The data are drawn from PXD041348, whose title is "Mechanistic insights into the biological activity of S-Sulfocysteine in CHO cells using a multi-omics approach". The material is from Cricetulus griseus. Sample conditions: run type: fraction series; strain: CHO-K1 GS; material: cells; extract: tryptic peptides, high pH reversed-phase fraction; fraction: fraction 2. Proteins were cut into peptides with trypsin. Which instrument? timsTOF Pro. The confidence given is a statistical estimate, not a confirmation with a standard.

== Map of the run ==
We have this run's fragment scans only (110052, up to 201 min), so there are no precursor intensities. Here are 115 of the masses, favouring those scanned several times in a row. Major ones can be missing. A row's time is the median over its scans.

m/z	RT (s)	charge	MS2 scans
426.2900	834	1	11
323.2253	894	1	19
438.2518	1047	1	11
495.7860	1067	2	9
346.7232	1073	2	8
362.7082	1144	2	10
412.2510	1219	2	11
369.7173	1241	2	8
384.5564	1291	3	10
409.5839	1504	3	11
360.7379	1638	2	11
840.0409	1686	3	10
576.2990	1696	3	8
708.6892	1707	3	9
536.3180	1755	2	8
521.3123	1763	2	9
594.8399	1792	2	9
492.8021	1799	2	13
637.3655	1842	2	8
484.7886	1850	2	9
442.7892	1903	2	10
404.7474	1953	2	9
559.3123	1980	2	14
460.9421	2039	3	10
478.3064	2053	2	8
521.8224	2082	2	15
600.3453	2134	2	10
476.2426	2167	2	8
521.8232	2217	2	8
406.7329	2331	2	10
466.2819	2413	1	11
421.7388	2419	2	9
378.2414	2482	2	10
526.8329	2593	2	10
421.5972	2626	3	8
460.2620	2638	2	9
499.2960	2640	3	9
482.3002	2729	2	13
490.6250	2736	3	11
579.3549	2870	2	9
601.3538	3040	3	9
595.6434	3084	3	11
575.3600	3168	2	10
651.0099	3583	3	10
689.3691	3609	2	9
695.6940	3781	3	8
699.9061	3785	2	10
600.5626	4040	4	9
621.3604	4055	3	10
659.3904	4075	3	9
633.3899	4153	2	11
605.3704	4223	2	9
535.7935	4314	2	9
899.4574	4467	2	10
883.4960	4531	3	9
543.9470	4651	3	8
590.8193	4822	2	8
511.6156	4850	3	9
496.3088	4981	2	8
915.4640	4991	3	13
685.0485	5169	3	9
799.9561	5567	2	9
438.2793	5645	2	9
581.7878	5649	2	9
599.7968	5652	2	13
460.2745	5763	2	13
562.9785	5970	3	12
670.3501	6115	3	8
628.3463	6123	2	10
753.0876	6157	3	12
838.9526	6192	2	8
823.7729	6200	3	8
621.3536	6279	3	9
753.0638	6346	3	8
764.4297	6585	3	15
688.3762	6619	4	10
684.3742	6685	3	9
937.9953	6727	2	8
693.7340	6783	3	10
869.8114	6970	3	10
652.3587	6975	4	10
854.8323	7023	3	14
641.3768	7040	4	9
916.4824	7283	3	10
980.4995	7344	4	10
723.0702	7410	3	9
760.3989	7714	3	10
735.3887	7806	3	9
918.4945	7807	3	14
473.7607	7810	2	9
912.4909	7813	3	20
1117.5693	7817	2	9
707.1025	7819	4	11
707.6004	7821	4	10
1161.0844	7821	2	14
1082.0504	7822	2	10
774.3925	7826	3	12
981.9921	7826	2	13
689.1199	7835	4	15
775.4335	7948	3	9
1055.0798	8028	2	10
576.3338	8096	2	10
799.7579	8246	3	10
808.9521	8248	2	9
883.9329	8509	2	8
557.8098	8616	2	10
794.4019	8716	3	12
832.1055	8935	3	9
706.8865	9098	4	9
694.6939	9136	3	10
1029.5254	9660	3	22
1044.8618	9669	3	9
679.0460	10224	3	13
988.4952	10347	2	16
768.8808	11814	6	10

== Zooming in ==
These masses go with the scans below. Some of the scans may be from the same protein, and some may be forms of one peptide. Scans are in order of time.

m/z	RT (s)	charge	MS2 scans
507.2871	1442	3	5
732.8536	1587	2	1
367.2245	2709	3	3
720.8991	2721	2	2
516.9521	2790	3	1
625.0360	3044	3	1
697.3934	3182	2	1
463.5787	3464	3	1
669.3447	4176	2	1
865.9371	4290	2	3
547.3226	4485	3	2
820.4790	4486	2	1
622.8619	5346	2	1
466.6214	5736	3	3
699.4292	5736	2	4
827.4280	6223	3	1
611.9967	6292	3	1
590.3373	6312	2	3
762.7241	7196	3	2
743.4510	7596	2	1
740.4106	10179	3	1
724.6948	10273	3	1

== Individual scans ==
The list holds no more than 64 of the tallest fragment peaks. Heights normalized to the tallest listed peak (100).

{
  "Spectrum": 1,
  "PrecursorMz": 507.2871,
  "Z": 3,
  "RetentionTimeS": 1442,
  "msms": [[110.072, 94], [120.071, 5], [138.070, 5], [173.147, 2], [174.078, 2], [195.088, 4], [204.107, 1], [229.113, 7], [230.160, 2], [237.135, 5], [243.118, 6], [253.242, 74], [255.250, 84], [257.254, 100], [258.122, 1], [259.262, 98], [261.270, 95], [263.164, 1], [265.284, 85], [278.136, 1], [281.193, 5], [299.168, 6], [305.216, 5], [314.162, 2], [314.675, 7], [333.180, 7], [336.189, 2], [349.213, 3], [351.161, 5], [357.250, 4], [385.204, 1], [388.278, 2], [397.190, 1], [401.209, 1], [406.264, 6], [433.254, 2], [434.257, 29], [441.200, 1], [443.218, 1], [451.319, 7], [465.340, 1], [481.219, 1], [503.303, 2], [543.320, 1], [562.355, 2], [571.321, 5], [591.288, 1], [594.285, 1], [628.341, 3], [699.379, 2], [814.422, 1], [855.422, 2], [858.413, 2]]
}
Annotation: 451.319 (y1), 434.257 (b1), 571.321 (b2), 628.341 (b3), 314.675 (b3^2), 699.379 (b4), 562.355 (y2-NH3), 406.264 (a1), 543.320 (a2), 110.072 (H immonium), 305.216 (whole tag)
Sequences that fit:
1. [TMTpro]-EHGAGGQQK[TMTpro] (almost certain, 99%)

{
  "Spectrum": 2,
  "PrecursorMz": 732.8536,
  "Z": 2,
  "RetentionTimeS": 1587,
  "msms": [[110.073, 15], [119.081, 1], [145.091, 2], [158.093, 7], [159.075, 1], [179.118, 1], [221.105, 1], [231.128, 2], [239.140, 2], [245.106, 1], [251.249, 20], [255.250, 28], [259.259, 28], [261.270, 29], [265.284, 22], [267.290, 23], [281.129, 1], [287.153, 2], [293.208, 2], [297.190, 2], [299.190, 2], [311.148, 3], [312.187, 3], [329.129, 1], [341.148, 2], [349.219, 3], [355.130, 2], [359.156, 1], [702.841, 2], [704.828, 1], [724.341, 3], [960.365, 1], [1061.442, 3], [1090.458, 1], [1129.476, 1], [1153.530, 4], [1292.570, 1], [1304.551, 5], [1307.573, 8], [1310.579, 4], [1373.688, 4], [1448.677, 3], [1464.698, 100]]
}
Annotation: 960.365 (y7), 1061.442 (y8), 1153.530 (b7), 158.093 (y1-NH3), 724.341 (p-NH3^2), 1464.698 (p), 110.073 (H immonium)
Sequences that fit:
1. [TMTpro]-VTC[Carbamidomethyl]AC[Carbamidomethyl]QEHR (highly likely, 90%)

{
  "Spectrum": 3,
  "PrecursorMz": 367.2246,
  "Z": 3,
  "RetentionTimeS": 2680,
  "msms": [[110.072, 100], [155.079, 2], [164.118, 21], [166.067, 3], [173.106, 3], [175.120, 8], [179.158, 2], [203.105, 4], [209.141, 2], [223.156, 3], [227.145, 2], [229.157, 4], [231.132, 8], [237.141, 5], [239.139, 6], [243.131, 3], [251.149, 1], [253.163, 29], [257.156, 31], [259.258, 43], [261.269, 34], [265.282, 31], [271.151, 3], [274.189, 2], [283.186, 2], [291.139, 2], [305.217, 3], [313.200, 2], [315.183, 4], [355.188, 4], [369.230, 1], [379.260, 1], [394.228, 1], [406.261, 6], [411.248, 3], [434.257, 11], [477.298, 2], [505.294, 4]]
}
Annotation: 175.120 (y1), 274.189 (y2), 411.248 (y3), 434.257 (b1), 505.294 (b2), 406.261 (a1), 477.298 (a2), 223.156 (int(LH-CO)), 251.149 (int(LH)), 110.072 (H immonium), 305.217 (whole tag)
Sequences that fit:
1. [TMTpro]-EAALHVR (highly likely, 95%)

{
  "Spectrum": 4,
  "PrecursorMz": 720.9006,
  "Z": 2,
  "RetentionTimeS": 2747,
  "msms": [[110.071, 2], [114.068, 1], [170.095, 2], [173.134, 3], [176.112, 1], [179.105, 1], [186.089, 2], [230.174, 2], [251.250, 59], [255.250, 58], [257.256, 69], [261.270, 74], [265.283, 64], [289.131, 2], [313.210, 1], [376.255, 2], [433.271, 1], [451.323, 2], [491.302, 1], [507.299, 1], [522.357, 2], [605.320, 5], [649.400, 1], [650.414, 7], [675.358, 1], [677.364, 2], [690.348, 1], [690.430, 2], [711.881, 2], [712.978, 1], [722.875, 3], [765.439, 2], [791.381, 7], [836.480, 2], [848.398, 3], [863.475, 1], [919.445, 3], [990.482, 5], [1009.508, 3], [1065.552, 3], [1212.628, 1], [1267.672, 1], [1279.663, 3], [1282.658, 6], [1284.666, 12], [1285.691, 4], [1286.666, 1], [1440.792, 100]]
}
Annotation: 451.323 (y1), 522.357 (y2), 650.414 (y4), 765.439 (y5), 836.480 (y6), 1065.552 (y9), 376.255 (b1), 433.271 (b2), 605.320 (b4), 791.381 (b6), 848.398 (b7), 919.445 (b8), 990.482 (b9), 1440.792 (p)
Sequences that fit:
1. [TMTpro]-AGGDADGAAK[TMTpro] (highly likely, 90%)

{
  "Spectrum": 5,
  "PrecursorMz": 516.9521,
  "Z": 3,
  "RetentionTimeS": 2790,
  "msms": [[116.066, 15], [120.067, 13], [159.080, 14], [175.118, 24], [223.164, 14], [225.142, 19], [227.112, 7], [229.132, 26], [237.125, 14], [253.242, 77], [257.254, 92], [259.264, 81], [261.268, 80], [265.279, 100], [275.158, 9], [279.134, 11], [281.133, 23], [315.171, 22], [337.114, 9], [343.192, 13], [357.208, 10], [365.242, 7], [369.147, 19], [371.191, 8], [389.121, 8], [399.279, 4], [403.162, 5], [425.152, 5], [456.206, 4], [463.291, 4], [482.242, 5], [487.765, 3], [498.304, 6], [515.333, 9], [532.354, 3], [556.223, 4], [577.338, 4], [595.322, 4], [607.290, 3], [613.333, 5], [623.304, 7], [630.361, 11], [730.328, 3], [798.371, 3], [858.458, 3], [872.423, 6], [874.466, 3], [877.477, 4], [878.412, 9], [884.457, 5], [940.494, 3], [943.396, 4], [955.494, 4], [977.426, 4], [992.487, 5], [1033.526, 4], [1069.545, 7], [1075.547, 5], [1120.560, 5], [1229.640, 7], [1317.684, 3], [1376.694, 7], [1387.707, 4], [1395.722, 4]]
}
Annotation: 175.118 (y1), 515.333 (y4), 630.361 (y5), 463.291 (b2), 577.338 (b3), 498.304 (y4-NH3), 613.333 (y5-NH3), 884.457 (y7-NH3), 955.494 (y8-NH3), 1069.545 (y9-NH3)
Sequences that fit:
1. [TMTpro]-GTNADRDNLIR (highly likely, 90%)

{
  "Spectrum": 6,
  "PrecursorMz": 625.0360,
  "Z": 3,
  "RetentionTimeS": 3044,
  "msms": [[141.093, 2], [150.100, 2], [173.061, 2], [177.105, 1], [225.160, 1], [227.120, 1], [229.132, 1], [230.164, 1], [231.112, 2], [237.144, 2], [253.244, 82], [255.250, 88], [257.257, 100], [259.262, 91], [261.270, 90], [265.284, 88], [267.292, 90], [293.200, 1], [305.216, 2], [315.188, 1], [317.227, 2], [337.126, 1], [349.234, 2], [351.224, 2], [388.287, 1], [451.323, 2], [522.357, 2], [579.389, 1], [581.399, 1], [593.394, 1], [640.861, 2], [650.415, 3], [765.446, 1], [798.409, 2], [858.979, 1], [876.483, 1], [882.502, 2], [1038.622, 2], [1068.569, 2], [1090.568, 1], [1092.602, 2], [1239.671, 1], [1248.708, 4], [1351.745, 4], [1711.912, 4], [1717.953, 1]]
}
Against scan 4, the neutral mass is about 432.30 Da heavier. Recurring here: scan 4's y1, y2, y4 and y5. Shifted by that mass: scan 4's b8 to 1351.745 (b9 here).
Annotation: 451.323 (y1), 522.357 (y2), 593.394 (y3), 650.415 (y4), 765.446 (y5), 640.861 (b8^2), 1351.745 (b9), 305.216 (whole tag)
Sequences that fit:
1. [TMTpro]-K[TMTpro]AGGDADGAAK[TMTpro] (highly likely, 90%)

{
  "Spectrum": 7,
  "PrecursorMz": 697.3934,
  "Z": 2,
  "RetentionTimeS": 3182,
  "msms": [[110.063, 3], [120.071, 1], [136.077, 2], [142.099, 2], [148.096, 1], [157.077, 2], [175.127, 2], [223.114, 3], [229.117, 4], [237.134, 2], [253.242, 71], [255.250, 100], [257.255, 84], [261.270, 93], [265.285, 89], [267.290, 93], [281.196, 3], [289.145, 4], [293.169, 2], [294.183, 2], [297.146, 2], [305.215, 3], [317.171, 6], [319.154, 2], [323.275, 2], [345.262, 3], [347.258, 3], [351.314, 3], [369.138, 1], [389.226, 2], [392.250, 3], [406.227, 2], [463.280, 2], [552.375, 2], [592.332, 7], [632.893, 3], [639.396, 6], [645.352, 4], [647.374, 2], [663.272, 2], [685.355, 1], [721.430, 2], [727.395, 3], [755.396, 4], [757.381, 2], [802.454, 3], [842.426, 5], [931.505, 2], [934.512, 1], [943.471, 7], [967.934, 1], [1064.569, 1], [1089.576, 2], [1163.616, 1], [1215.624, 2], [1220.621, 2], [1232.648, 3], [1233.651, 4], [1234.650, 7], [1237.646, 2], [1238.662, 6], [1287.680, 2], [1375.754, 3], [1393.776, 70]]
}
Annotation: 552.375 (y2), 639.396 (y3), 802.454 (y4), 931.505 (y5), 392.250 (b1), 463.280 (b2), 592.332 (b3), 755.396 (b4), 842.426 (b5), 943.471 (b6), 727.395 (a4), 136.077 (Y immonium), 305.215 (whole tag)
Sequences that fit:
1. [TMTpro]-SAEYSTK[TMTpro] (more likely than not, 75%)

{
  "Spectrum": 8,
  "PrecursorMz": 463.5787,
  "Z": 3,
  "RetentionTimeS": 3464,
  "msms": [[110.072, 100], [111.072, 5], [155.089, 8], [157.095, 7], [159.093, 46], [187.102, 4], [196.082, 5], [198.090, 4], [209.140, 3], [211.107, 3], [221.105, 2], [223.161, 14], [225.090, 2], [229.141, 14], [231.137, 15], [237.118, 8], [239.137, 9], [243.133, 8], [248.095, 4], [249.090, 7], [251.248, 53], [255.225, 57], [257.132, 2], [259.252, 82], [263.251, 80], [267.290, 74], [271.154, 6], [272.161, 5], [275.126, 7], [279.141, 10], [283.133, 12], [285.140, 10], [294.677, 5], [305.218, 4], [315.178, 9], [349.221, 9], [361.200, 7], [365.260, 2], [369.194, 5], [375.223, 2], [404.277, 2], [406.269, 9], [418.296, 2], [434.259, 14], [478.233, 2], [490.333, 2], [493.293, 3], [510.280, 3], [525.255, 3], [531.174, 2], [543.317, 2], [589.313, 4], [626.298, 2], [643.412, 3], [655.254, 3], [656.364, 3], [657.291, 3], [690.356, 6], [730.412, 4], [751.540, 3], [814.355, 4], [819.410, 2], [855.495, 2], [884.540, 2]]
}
Annotation: 361.200 (y2), 589.313 (y4), 690.356 (y5), 434.259 (b1), 406.269 (a1), 543.317 (a2), 110.072 (H immonium), 159.093 (W immonium), 305.218 (whole tag)
Sequences that fit:
1. [TMTpro]-EHQTLDWR (highly likely, 90%)

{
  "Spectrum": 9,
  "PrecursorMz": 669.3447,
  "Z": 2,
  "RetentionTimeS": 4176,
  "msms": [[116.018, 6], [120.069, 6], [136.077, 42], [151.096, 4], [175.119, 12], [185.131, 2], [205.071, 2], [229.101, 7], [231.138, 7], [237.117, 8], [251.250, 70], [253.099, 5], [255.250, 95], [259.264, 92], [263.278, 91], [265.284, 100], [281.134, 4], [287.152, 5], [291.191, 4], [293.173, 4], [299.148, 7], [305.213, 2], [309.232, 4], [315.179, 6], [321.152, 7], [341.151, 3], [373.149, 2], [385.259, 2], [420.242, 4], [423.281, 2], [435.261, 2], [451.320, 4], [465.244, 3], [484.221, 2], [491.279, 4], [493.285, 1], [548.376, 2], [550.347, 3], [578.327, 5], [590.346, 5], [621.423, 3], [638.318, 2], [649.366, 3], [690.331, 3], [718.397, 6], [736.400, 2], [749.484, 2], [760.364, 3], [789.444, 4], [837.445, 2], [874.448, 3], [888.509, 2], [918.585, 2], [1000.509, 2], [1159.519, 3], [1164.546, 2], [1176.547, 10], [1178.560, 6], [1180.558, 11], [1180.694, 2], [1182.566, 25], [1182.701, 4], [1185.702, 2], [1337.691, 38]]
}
Annotation: 175.119 (y1), 760.364 (y6), 465.244 (b1), 578.327 (b2), 649.366 (b3), 736.400 (b4), 837.445 (b5), 1000.509 (b6), 321.152 (y2-NH3), 484.221 (y3-NH3), 1337.691 (p), 136.077 (Y immonium), 305.213 (whole tag)
Sequences that fit:
1. [TMTpro]-C[Carbamidomethyl]IASTYYR (highly likely, 90%)
Further peaks fit a co-eluting peptide: [TMTpro]-DAVQAVK[TMTpro] (2+, m/z 669.92): 451.320 (y1), 491.279 (b2), 590.346 (b3), 621.423 (y3), 749.484 (y4), 789.444 (b5), 888.509 (b6)

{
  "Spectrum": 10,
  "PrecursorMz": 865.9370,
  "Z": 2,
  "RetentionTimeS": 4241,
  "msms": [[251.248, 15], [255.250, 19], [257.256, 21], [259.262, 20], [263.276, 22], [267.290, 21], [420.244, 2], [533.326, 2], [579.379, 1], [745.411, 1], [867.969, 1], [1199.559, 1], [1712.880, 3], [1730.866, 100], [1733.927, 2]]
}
Annotation: 579.379 (y3), 420.244 (b1), 533.326 (b2), 745.411 (b4), 1730.866 (p)
Sequences that fit:
1. [TMTpro]-DIPDC[Carbamidomethyl]SC[Carbamidomethyl]GAK[TMTpro] (highly likely, 90%)

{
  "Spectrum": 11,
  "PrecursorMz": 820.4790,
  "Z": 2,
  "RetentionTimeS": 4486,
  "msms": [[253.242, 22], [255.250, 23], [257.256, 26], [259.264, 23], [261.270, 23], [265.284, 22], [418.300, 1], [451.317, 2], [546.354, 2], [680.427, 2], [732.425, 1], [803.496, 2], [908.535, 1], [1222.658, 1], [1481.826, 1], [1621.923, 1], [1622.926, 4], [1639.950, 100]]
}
Annotation: 451.317 (y1), 680.427 (y3), 908.535 (y5), 1222.658 (y8), 418.300 (b1), 546.354 (b2), 732.425 (b4), 1639.950 (p)
Sequences that fit:
1. [TMTpro]-IQGEVETQK[TMTpro] (highly likely, 90%)

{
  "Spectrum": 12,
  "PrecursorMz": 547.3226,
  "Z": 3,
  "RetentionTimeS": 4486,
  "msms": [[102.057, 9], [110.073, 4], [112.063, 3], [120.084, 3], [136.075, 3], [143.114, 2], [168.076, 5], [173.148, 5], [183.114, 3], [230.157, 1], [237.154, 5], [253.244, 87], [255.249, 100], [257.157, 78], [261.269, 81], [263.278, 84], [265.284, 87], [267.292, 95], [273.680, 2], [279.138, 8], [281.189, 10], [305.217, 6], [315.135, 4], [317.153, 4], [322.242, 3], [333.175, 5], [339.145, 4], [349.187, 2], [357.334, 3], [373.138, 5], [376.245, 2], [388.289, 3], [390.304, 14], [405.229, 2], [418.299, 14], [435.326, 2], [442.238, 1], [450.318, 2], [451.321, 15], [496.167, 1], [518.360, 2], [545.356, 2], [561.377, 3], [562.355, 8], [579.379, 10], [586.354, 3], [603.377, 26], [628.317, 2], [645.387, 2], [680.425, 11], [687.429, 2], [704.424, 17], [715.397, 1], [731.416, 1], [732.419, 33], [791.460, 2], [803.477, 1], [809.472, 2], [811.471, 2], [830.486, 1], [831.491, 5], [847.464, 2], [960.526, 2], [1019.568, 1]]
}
Same neutral mass as scan 11, in a different charge state and at about the same time. The peaks in common include scan 11's b1, b4, y1 and y3.
Annotation: 451.321 (y1), 579.379 (y2), 680.425 (y3), 809.472 (y4), 418.299 (b1), 603.377 (b3), 732.419 (b4), 831.491 (b5), 960.526 (b6), 562.355 (y2-NH3), 791.460 (y4-H2O), 1019.568 (y6-H2O), 586.354 (b3-NH3), 715.397 (b4-NH3), 390.304 (a1), 518.360 (a2), 704.424 (a4), 305.217 (whole tag)
Sequences that fit:
1. [TMTpro]-IQGEVETQK[TMTpro] (almost certain, 99%)

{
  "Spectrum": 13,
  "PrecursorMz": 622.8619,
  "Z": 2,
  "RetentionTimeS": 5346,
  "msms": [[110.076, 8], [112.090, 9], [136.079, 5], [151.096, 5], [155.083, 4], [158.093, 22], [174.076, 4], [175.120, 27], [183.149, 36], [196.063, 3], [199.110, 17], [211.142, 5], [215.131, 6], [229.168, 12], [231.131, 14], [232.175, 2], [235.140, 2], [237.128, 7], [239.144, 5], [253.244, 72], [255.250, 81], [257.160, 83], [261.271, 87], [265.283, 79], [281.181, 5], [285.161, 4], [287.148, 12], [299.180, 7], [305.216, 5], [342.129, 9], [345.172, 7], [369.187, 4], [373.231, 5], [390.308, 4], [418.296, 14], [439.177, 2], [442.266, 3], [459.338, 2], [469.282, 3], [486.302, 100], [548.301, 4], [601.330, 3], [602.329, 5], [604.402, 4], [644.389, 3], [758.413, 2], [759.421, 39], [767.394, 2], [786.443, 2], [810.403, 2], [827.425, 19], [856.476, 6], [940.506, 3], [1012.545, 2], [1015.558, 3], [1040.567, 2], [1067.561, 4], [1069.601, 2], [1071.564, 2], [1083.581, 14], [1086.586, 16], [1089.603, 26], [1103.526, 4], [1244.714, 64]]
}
Annotation: 175.120 (y1), 486.302 (y4), 601.330 (y5), 827.425 (y7), 418.296 (b1), 644.389 (b3), 759.421 (b4), 856.476 (b5), 158.093 (y1-NH3), 469.282 (y4-NH3), 235.140 (y4-NH3^2), 810.403 (y7-NH3), 390.308 (a1), 1244.714 (p), 342.129 (int(PED)), 305.216 (whole tag)
Sequences that fit:
1. [TMTpro]-LPEDPITR (highly likely, 95%)

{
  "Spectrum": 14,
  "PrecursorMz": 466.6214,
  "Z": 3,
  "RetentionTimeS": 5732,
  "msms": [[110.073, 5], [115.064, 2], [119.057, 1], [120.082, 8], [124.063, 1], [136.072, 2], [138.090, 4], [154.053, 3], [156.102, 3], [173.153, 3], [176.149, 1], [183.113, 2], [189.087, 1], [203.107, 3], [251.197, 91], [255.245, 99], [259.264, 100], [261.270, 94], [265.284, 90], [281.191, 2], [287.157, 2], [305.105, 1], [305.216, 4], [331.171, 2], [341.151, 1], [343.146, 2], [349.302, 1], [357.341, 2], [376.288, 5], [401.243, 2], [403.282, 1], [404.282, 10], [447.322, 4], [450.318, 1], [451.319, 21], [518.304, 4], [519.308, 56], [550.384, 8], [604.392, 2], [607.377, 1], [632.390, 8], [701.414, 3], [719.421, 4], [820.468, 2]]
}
Annotation: 451.319 (y1), 550.384 (y2), 404.282 (b1), 519.308 (b2), 632.390 (b3), 719.421 (b4), 701.414 (b4-H2O), 376.288 (a1), 604.392 (a3)
Sequences that fit:
1. [TMTpro]-VDISEVK[TMTpro] (almost certain, 99%)

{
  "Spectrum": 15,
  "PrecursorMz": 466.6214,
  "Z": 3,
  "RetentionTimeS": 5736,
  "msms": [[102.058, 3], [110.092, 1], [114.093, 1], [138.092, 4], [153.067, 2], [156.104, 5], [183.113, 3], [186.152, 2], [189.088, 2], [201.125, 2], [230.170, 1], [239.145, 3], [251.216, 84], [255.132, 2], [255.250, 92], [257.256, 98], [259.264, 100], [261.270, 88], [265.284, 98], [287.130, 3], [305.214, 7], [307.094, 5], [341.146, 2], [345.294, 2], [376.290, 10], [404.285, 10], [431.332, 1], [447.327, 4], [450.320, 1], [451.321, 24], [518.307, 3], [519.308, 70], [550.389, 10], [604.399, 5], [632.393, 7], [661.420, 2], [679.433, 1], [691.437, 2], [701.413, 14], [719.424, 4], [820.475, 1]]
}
Same precursor as scan 14 and at about the same time. Recurring here: scan 14's b1, b2, b3, b4, y1 and y2.
Annotation: 451.321 (y1), 550.389 (y2), 679.433 (y3), 404.285 (b1), 519.308 (b2), 632.393 (b3), 719.424 (b4), 661.420 (y3-H2O), 701.413 (b4-H2O), 376.290 (a1), 604.399 (a3), 305.214 (whole tag)
Sequences that fit:
1. [TMTpro]-VDISEVK[TMTpro] (almost certain, 99%)

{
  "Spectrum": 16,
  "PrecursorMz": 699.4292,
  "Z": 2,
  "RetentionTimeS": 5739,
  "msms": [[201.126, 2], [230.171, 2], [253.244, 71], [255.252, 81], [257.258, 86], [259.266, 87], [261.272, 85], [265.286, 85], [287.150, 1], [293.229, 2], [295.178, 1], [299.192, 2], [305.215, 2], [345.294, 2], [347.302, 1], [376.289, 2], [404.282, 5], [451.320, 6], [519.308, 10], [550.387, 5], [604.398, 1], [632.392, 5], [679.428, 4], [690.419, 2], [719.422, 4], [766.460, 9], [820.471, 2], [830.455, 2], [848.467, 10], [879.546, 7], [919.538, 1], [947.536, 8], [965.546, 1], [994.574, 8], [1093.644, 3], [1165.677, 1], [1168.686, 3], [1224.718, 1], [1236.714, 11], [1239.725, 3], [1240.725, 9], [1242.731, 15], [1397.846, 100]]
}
The same neutral mass as scan 14, at another charge and at about the same time. Shared peaks include that scan's b1, b2, b3, b4, y1 and y2.
Annotation: 451.320 (y1), 550.387 (y2), 679.428 (y3), 766.460 (y4), 879.546 (y5), 994.574 (y6), 404.282 (b1), 519.308 (b2), 632.392 (b3), 719.422 (b4), 848.467 (b5), 947.536 (b6), 830.455 (b5-H2O), 376.289 (a1), 604.398 (a3), 820.471 (a5), 919.538 (a6), 690.419 (p-H2O^2), 1397.846 (p), 305.215 (whole tag)
Sequences that fit:
1. [TMTpro]-VDISEVK[TMTpro] (highly likely, 90%)

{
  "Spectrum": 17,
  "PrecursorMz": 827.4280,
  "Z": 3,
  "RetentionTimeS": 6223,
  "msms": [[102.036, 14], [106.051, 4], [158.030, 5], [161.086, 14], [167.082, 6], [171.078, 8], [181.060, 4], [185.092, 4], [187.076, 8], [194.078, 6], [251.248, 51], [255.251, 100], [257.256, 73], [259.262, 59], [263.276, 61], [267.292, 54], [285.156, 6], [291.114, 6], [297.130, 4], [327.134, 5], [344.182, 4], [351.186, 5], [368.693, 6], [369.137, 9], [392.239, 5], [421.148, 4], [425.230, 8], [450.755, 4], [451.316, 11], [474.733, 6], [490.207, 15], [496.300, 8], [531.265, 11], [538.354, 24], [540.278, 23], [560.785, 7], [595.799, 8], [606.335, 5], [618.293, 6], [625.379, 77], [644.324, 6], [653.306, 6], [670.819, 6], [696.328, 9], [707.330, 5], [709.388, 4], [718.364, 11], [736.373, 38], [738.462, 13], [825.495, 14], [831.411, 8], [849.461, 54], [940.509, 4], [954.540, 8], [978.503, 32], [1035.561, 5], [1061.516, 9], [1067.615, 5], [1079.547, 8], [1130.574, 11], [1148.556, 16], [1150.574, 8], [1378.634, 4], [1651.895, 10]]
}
Annotation: 451.316 (y1), 538.354 (y2), 625.379 (y3), 738.462 (y4), 825.495 (y5), 954.540 (y6), 1067.615 (y7), 392.239 (b1), 736.373 (b4), 849.461 (b5), 978.503 (b6), 1079.547 (b7), 718.364 (b4-H2O), 1148.556 (b8-H2O), 344.182 (int(IET))
Sequences that fit:
1. [TMTpro]-SSQEIETSSC[Carbamidomethyl]LESLSSK[TMTpro] (almost certain, 99%)

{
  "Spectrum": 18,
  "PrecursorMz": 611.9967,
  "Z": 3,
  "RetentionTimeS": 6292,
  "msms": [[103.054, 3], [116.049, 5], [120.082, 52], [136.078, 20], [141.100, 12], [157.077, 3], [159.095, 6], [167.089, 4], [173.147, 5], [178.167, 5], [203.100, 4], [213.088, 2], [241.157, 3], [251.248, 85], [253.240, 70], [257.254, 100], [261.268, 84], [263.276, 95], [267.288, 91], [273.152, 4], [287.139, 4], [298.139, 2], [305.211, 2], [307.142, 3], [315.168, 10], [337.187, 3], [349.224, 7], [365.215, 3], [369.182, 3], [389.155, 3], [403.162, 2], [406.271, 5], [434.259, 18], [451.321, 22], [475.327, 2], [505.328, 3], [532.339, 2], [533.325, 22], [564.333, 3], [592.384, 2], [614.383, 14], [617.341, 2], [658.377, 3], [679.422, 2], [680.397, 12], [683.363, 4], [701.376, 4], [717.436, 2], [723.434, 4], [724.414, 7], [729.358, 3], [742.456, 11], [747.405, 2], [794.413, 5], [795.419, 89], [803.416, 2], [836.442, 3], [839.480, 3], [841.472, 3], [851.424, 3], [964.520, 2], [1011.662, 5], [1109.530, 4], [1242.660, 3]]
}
Annotation: 451.321 (y1), 614.383 (y2), 742.456 (y3), 434.259 (b1), 533.325 (b2), 680.397 (b3), 795.419 (b4), 505.328 (a2), 298.139 (int(PAE)), 120.082 (F immonium), 136.078 (Y immonium)
Sequences that fit:
1. [TMTpro]-EVFDPAEQYK[TMTpro] (almost certain, 99%)

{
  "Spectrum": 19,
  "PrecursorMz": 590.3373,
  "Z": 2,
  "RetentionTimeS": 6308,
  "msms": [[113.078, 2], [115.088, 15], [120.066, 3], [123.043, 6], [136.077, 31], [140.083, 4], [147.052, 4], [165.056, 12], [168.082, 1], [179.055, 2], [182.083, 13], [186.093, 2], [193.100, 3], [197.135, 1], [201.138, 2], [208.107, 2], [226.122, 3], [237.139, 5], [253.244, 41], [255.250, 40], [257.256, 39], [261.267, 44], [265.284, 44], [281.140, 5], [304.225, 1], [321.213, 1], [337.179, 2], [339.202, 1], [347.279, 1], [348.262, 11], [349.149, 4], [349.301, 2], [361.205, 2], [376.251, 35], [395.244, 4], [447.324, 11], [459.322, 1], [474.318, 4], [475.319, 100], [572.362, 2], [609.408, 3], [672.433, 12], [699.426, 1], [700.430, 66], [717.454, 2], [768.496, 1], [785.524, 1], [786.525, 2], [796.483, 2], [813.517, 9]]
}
Annotation: 182.083 (y1), 376.251 (b1), 475.319 (b2), 700.430 (b4), 813.517 (b5), 349.149 (y3-H2O), 796.483 (b5-NH3), 447.324 (a2), 672.433 (a4), 785.524 (a5), 339.202 (int(PQL)), 136.077 (Y immonium)
Sequences that fit:
1. [TMTpro]-AVPQLQGY (almost certain, 98%)

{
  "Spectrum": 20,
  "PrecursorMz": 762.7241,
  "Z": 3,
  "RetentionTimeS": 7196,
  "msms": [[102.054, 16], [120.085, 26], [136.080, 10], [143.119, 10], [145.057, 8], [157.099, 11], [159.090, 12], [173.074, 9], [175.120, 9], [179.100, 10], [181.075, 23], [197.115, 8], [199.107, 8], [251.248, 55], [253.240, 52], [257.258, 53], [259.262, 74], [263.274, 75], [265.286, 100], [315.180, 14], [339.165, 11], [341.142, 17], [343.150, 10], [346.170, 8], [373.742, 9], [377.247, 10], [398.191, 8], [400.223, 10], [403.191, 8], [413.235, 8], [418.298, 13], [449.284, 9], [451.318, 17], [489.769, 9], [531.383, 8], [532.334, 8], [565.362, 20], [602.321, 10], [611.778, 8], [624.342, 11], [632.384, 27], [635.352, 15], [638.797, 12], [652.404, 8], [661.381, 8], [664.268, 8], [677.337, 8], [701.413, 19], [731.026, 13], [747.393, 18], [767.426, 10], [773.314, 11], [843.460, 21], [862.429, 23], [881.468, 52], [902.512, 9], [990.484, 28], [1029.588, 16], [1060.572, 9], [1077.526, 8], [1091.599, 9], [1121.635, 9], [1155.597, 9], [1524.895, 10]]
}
Annotation: 175.120 (y1), 632.384 (y6), 747.393 (y7), 862.429 (y8), 990.484 (y9), 1077.526 (y10), 418.298 (b1), 565.362 (b2), 652.404 (b3), 767.426 (b4), 881.468 (b6), 315.180 (y3-H2O)
Sequences that fit:
1. [TMTpro]-LFSDGGLSQSQDDSIVGTR (almost certain, 99%)

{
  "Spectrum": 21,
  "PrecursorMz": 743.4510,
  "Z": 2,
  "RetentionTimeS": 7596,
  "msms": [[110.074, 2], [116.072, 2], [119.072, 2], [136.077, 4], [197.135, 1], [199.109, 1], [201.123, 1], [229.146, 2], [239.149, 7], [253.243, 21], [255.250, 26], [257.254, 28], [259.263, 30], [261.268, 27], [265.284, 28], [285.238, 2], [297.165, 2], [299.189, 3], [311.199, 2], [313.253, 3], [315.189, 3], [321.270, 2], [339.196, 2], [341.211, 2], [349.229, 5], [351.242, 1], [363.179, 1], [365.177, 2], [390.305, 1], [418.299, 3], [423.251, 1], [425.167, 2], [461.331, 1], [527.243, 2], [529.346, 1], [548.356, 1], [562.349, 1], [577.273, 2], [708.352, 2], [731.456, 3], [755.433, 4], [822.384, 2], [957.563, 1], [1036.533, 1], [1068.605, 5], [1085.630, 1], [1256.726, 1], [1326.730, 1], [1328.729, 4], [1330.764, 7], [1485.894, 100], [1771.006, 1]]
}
Annotation: 529.346 (y4), 755.433 (y6), 1068.605 (y9), 418.299 (b1), 731.456 (b4), 957.563 (b6), 1085.630 (b7), 390.305 (a1), 1485.894 (p)
Sequences that fit:
1. [TMTpro]-IALEPEQILR (highly likely, 90%)

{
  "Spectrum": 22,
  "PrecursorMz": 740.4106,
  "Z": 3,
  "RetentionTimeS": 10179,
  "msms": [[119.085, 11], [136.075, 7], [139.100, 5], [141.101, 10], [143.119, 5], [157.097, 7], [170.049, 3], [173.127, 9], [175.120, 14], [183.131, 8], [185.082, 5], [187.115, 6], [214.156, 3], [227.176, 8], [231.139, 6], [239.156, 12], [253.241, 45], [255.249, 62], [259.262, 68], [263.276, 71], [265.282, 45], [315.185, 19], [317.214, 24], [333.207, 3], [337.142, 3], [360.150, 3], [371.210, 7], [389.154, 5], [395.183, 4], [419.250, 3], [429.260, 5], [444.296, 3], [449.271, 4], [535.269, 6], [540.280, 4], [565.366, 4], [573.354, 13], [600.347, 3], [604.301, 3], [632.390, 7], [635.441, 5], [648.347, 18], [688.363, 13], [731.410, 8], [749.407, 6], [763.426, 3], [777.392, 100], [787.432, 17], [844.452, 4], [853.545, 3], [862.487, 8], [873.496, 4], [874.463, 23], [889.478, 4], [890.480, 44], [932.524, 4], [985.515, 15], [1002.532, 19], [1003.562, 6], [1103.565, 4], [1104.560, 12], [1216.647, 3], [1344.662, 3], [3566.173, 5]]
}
Annotation: 175.120 (y1), 444.296 (y4), 688.363 (y6), 787.432 (y7), 874.463 (y8), 1002.532 (y9), 1103.565 (y10), 1216.647 (y11), 535.269 (b2), 648.347 (b3), 777.392 (b4), 890.480 (b5), 1003.562 (b6), 862.487 (a5)
Sequences that fit:
1. [TMTpro]-DDLELILTQSVDEIGVR (almost certain, 99%)

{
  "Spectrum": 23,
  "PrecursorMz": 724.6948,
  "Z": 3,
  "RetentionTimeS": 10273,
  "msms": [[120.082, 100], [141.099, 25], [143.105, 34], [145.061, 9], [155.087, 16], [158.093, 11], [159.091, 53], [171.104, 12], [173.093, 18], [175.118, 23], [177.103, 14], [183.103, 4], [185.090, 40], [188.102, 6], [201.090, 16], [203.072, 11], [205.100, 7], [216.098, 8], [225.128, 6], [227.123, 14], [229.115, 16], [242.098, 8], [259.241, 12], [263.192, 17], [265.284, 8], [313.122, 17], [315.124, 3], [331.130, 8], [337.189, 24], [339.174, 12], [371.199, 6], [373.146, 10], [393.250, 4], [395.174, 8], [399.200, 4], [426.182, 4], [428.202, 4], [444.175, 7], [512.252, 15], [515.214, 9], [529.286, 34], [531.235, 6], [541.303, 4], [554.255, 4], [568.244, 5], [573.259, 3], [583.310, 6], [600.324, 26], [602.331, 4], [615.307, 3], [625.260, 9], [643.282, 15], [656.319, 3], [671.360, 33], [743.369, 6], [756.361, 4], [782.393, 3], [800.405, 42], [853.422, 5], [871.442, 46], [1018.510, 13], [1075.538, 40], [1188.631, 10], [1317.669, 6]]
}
Annotation: 175.118 (y1), 529.286 (y4), 600.324 (y5), 671.360 (y6), 800.405 (y7), 871.442 (y8), 1018.510 (y9), 1075.538 (y10), 1188.631 (y11), 1317.669 (y12), 185.090 (b2), 444.175 (b5), 515.214 (b6), 756.361 (b9), 158.093 (y1-NH3), 512.252 (y4-NH3), 583.310 (y5-NH3), 782.393 (y7-H2O), 853.422 (y8-H2O), 568.244 (b7-H2O), 625.260 (b8-H2O), 145.061 (int(GS)), 216.098 (int(AGS)), 120.082 (F immonium), 159.091 (W immonium)
Sequences that fit:
1. [Acetyl]-AAGSDAAGLVELGFAEAAPAWR (almost certain, 99%)

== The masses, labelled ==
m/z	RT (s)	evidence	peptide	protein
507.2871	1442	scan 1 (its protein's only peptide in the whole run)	[TMTpro]-EHGAGGQQK[TMTpro]	Hdhd5 (rests on one peptide)
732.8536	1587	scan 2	[TMTpro]-VTC[Carbamidomethyl]AC[Carbamidomethyl]QEHR	Rab34
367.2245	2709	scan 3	[TMTpro]-EAALHVR	Rab34
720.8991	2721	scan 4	[TMTpro]-AGGDADGAAK[TMTpro]	60S ribosomal protein L6 (A0A3L7HPP8)
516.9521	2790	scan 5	[TMTpro]-GTNADRDNLIR	Caspase-6 (A0A061ILV3)
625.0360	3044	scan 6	[TMTpro]-K[TMTpro]AGGDADGAAK[TMTpro]	60S ribosomal protein L6 (A0A3L7HPP8)
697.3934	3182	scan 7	[TMTpro]-SAEYSTK[TMTpro] (uncertain)	Spcs3, if the peptide is right
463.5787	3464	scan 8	[TMTpro]-EHQTLDWR	Pdcd2
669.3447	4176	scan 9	[TMTpro]-C[Carbamidomethyl]IASTYYR	Rab34
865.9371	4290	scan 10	[TMTpro]-DIPDC[Carbamidomethyl]SC[Carbamidomethyl]GAK[TMTpro]	Pdcd2
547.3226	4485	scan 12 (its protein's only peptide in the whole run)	[TMTpro]-IQGEVETQK[TMTpro]	Transmembrane protein (A0A061ILR6) (rests on one peptide)
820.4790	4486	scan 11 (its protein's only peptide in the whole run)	[TMTpro]-IQGEVETQK[TMTpro]	Transmembrane protein (A0A061ILR6) (rests on one peptide)
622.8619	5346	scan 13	[TMTpro]-LPEDPITR	Mrpl9
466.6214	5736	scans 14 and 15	[TMTpro]-VDISEVK[TMTpro]	60S ribosomal protein L6 (A0A3L7HPP8)
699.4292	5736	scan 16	[TMTpro]-VDISEVK[TMTpro]	60S ribosomal protein L6 (A0A3L7HPP8)
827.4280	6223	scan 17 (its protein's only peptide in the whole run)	[TMTpro]-SSQEIETSSC[Carbamidomethyl]LESLSSK[TMTpro]	Sipa1l1 (rests on one peptide)
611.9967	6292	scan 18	[TMTpro]-EVFDPAEQYK[TMTpro]	Caspase-6 (A0A061ILV3)
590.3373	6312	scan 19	[TMTpro]-AVPQLQGY	60S ribosomal protein L6 (A0A3L7HPP8)
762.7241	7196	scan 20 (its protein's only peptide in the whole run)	[TMTpro]-LFSDGGLSQSQDDSIVGTR	Rapgef6 (rests on one peptide)
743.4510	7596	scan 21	[TMTpro]-IALEPEQILR	Pdcd2
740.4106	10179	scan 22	[TMTpro]-DDLELILTQSVDEIGVR	Mrpl9
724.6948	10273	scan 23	[Acetyl]-AAGSDAAGLVELGFAEAAPAWR	Pdcd2

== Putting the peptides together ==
- Scans 2, 3 and 9: 3 peptides of Ras-related protein Rab-34 (Rab34, A0A9J7K0Q7). These scans cover residues 23-29, 36-44 and 117-124 of its 260 residues.
- Scans 4, 6, 14, 15, 16 and 19: 4 peptides of 60S ribosomal protein L6 (LOC100770677, A0A3L7HPP8). These scans cover residues 20-30, 204-210 and 266-273 of its 291 residues.
- Scans 5 and 18: 2 peptides of Caspase-6 (H671_1g1853, A0A061ILV3). These scans cover residues 20-29 and 57-67 of its 309 residues.
- Scans 8, 10, 21 and 23: 4 peptides of Programmed cell death protein 2 (Pdcd2, A0A3L7I7X1). These scans cover residues 2-23, 160-167, 251-260 and 280-289 of its 347 residues.
- Scans 13 and 22: 2 peptides of Large ribosomal subunit protein bL9m (Mrpl9, A0A8C2MID4). These scans cover residues 89-105 and 205-212 of its 265 residues.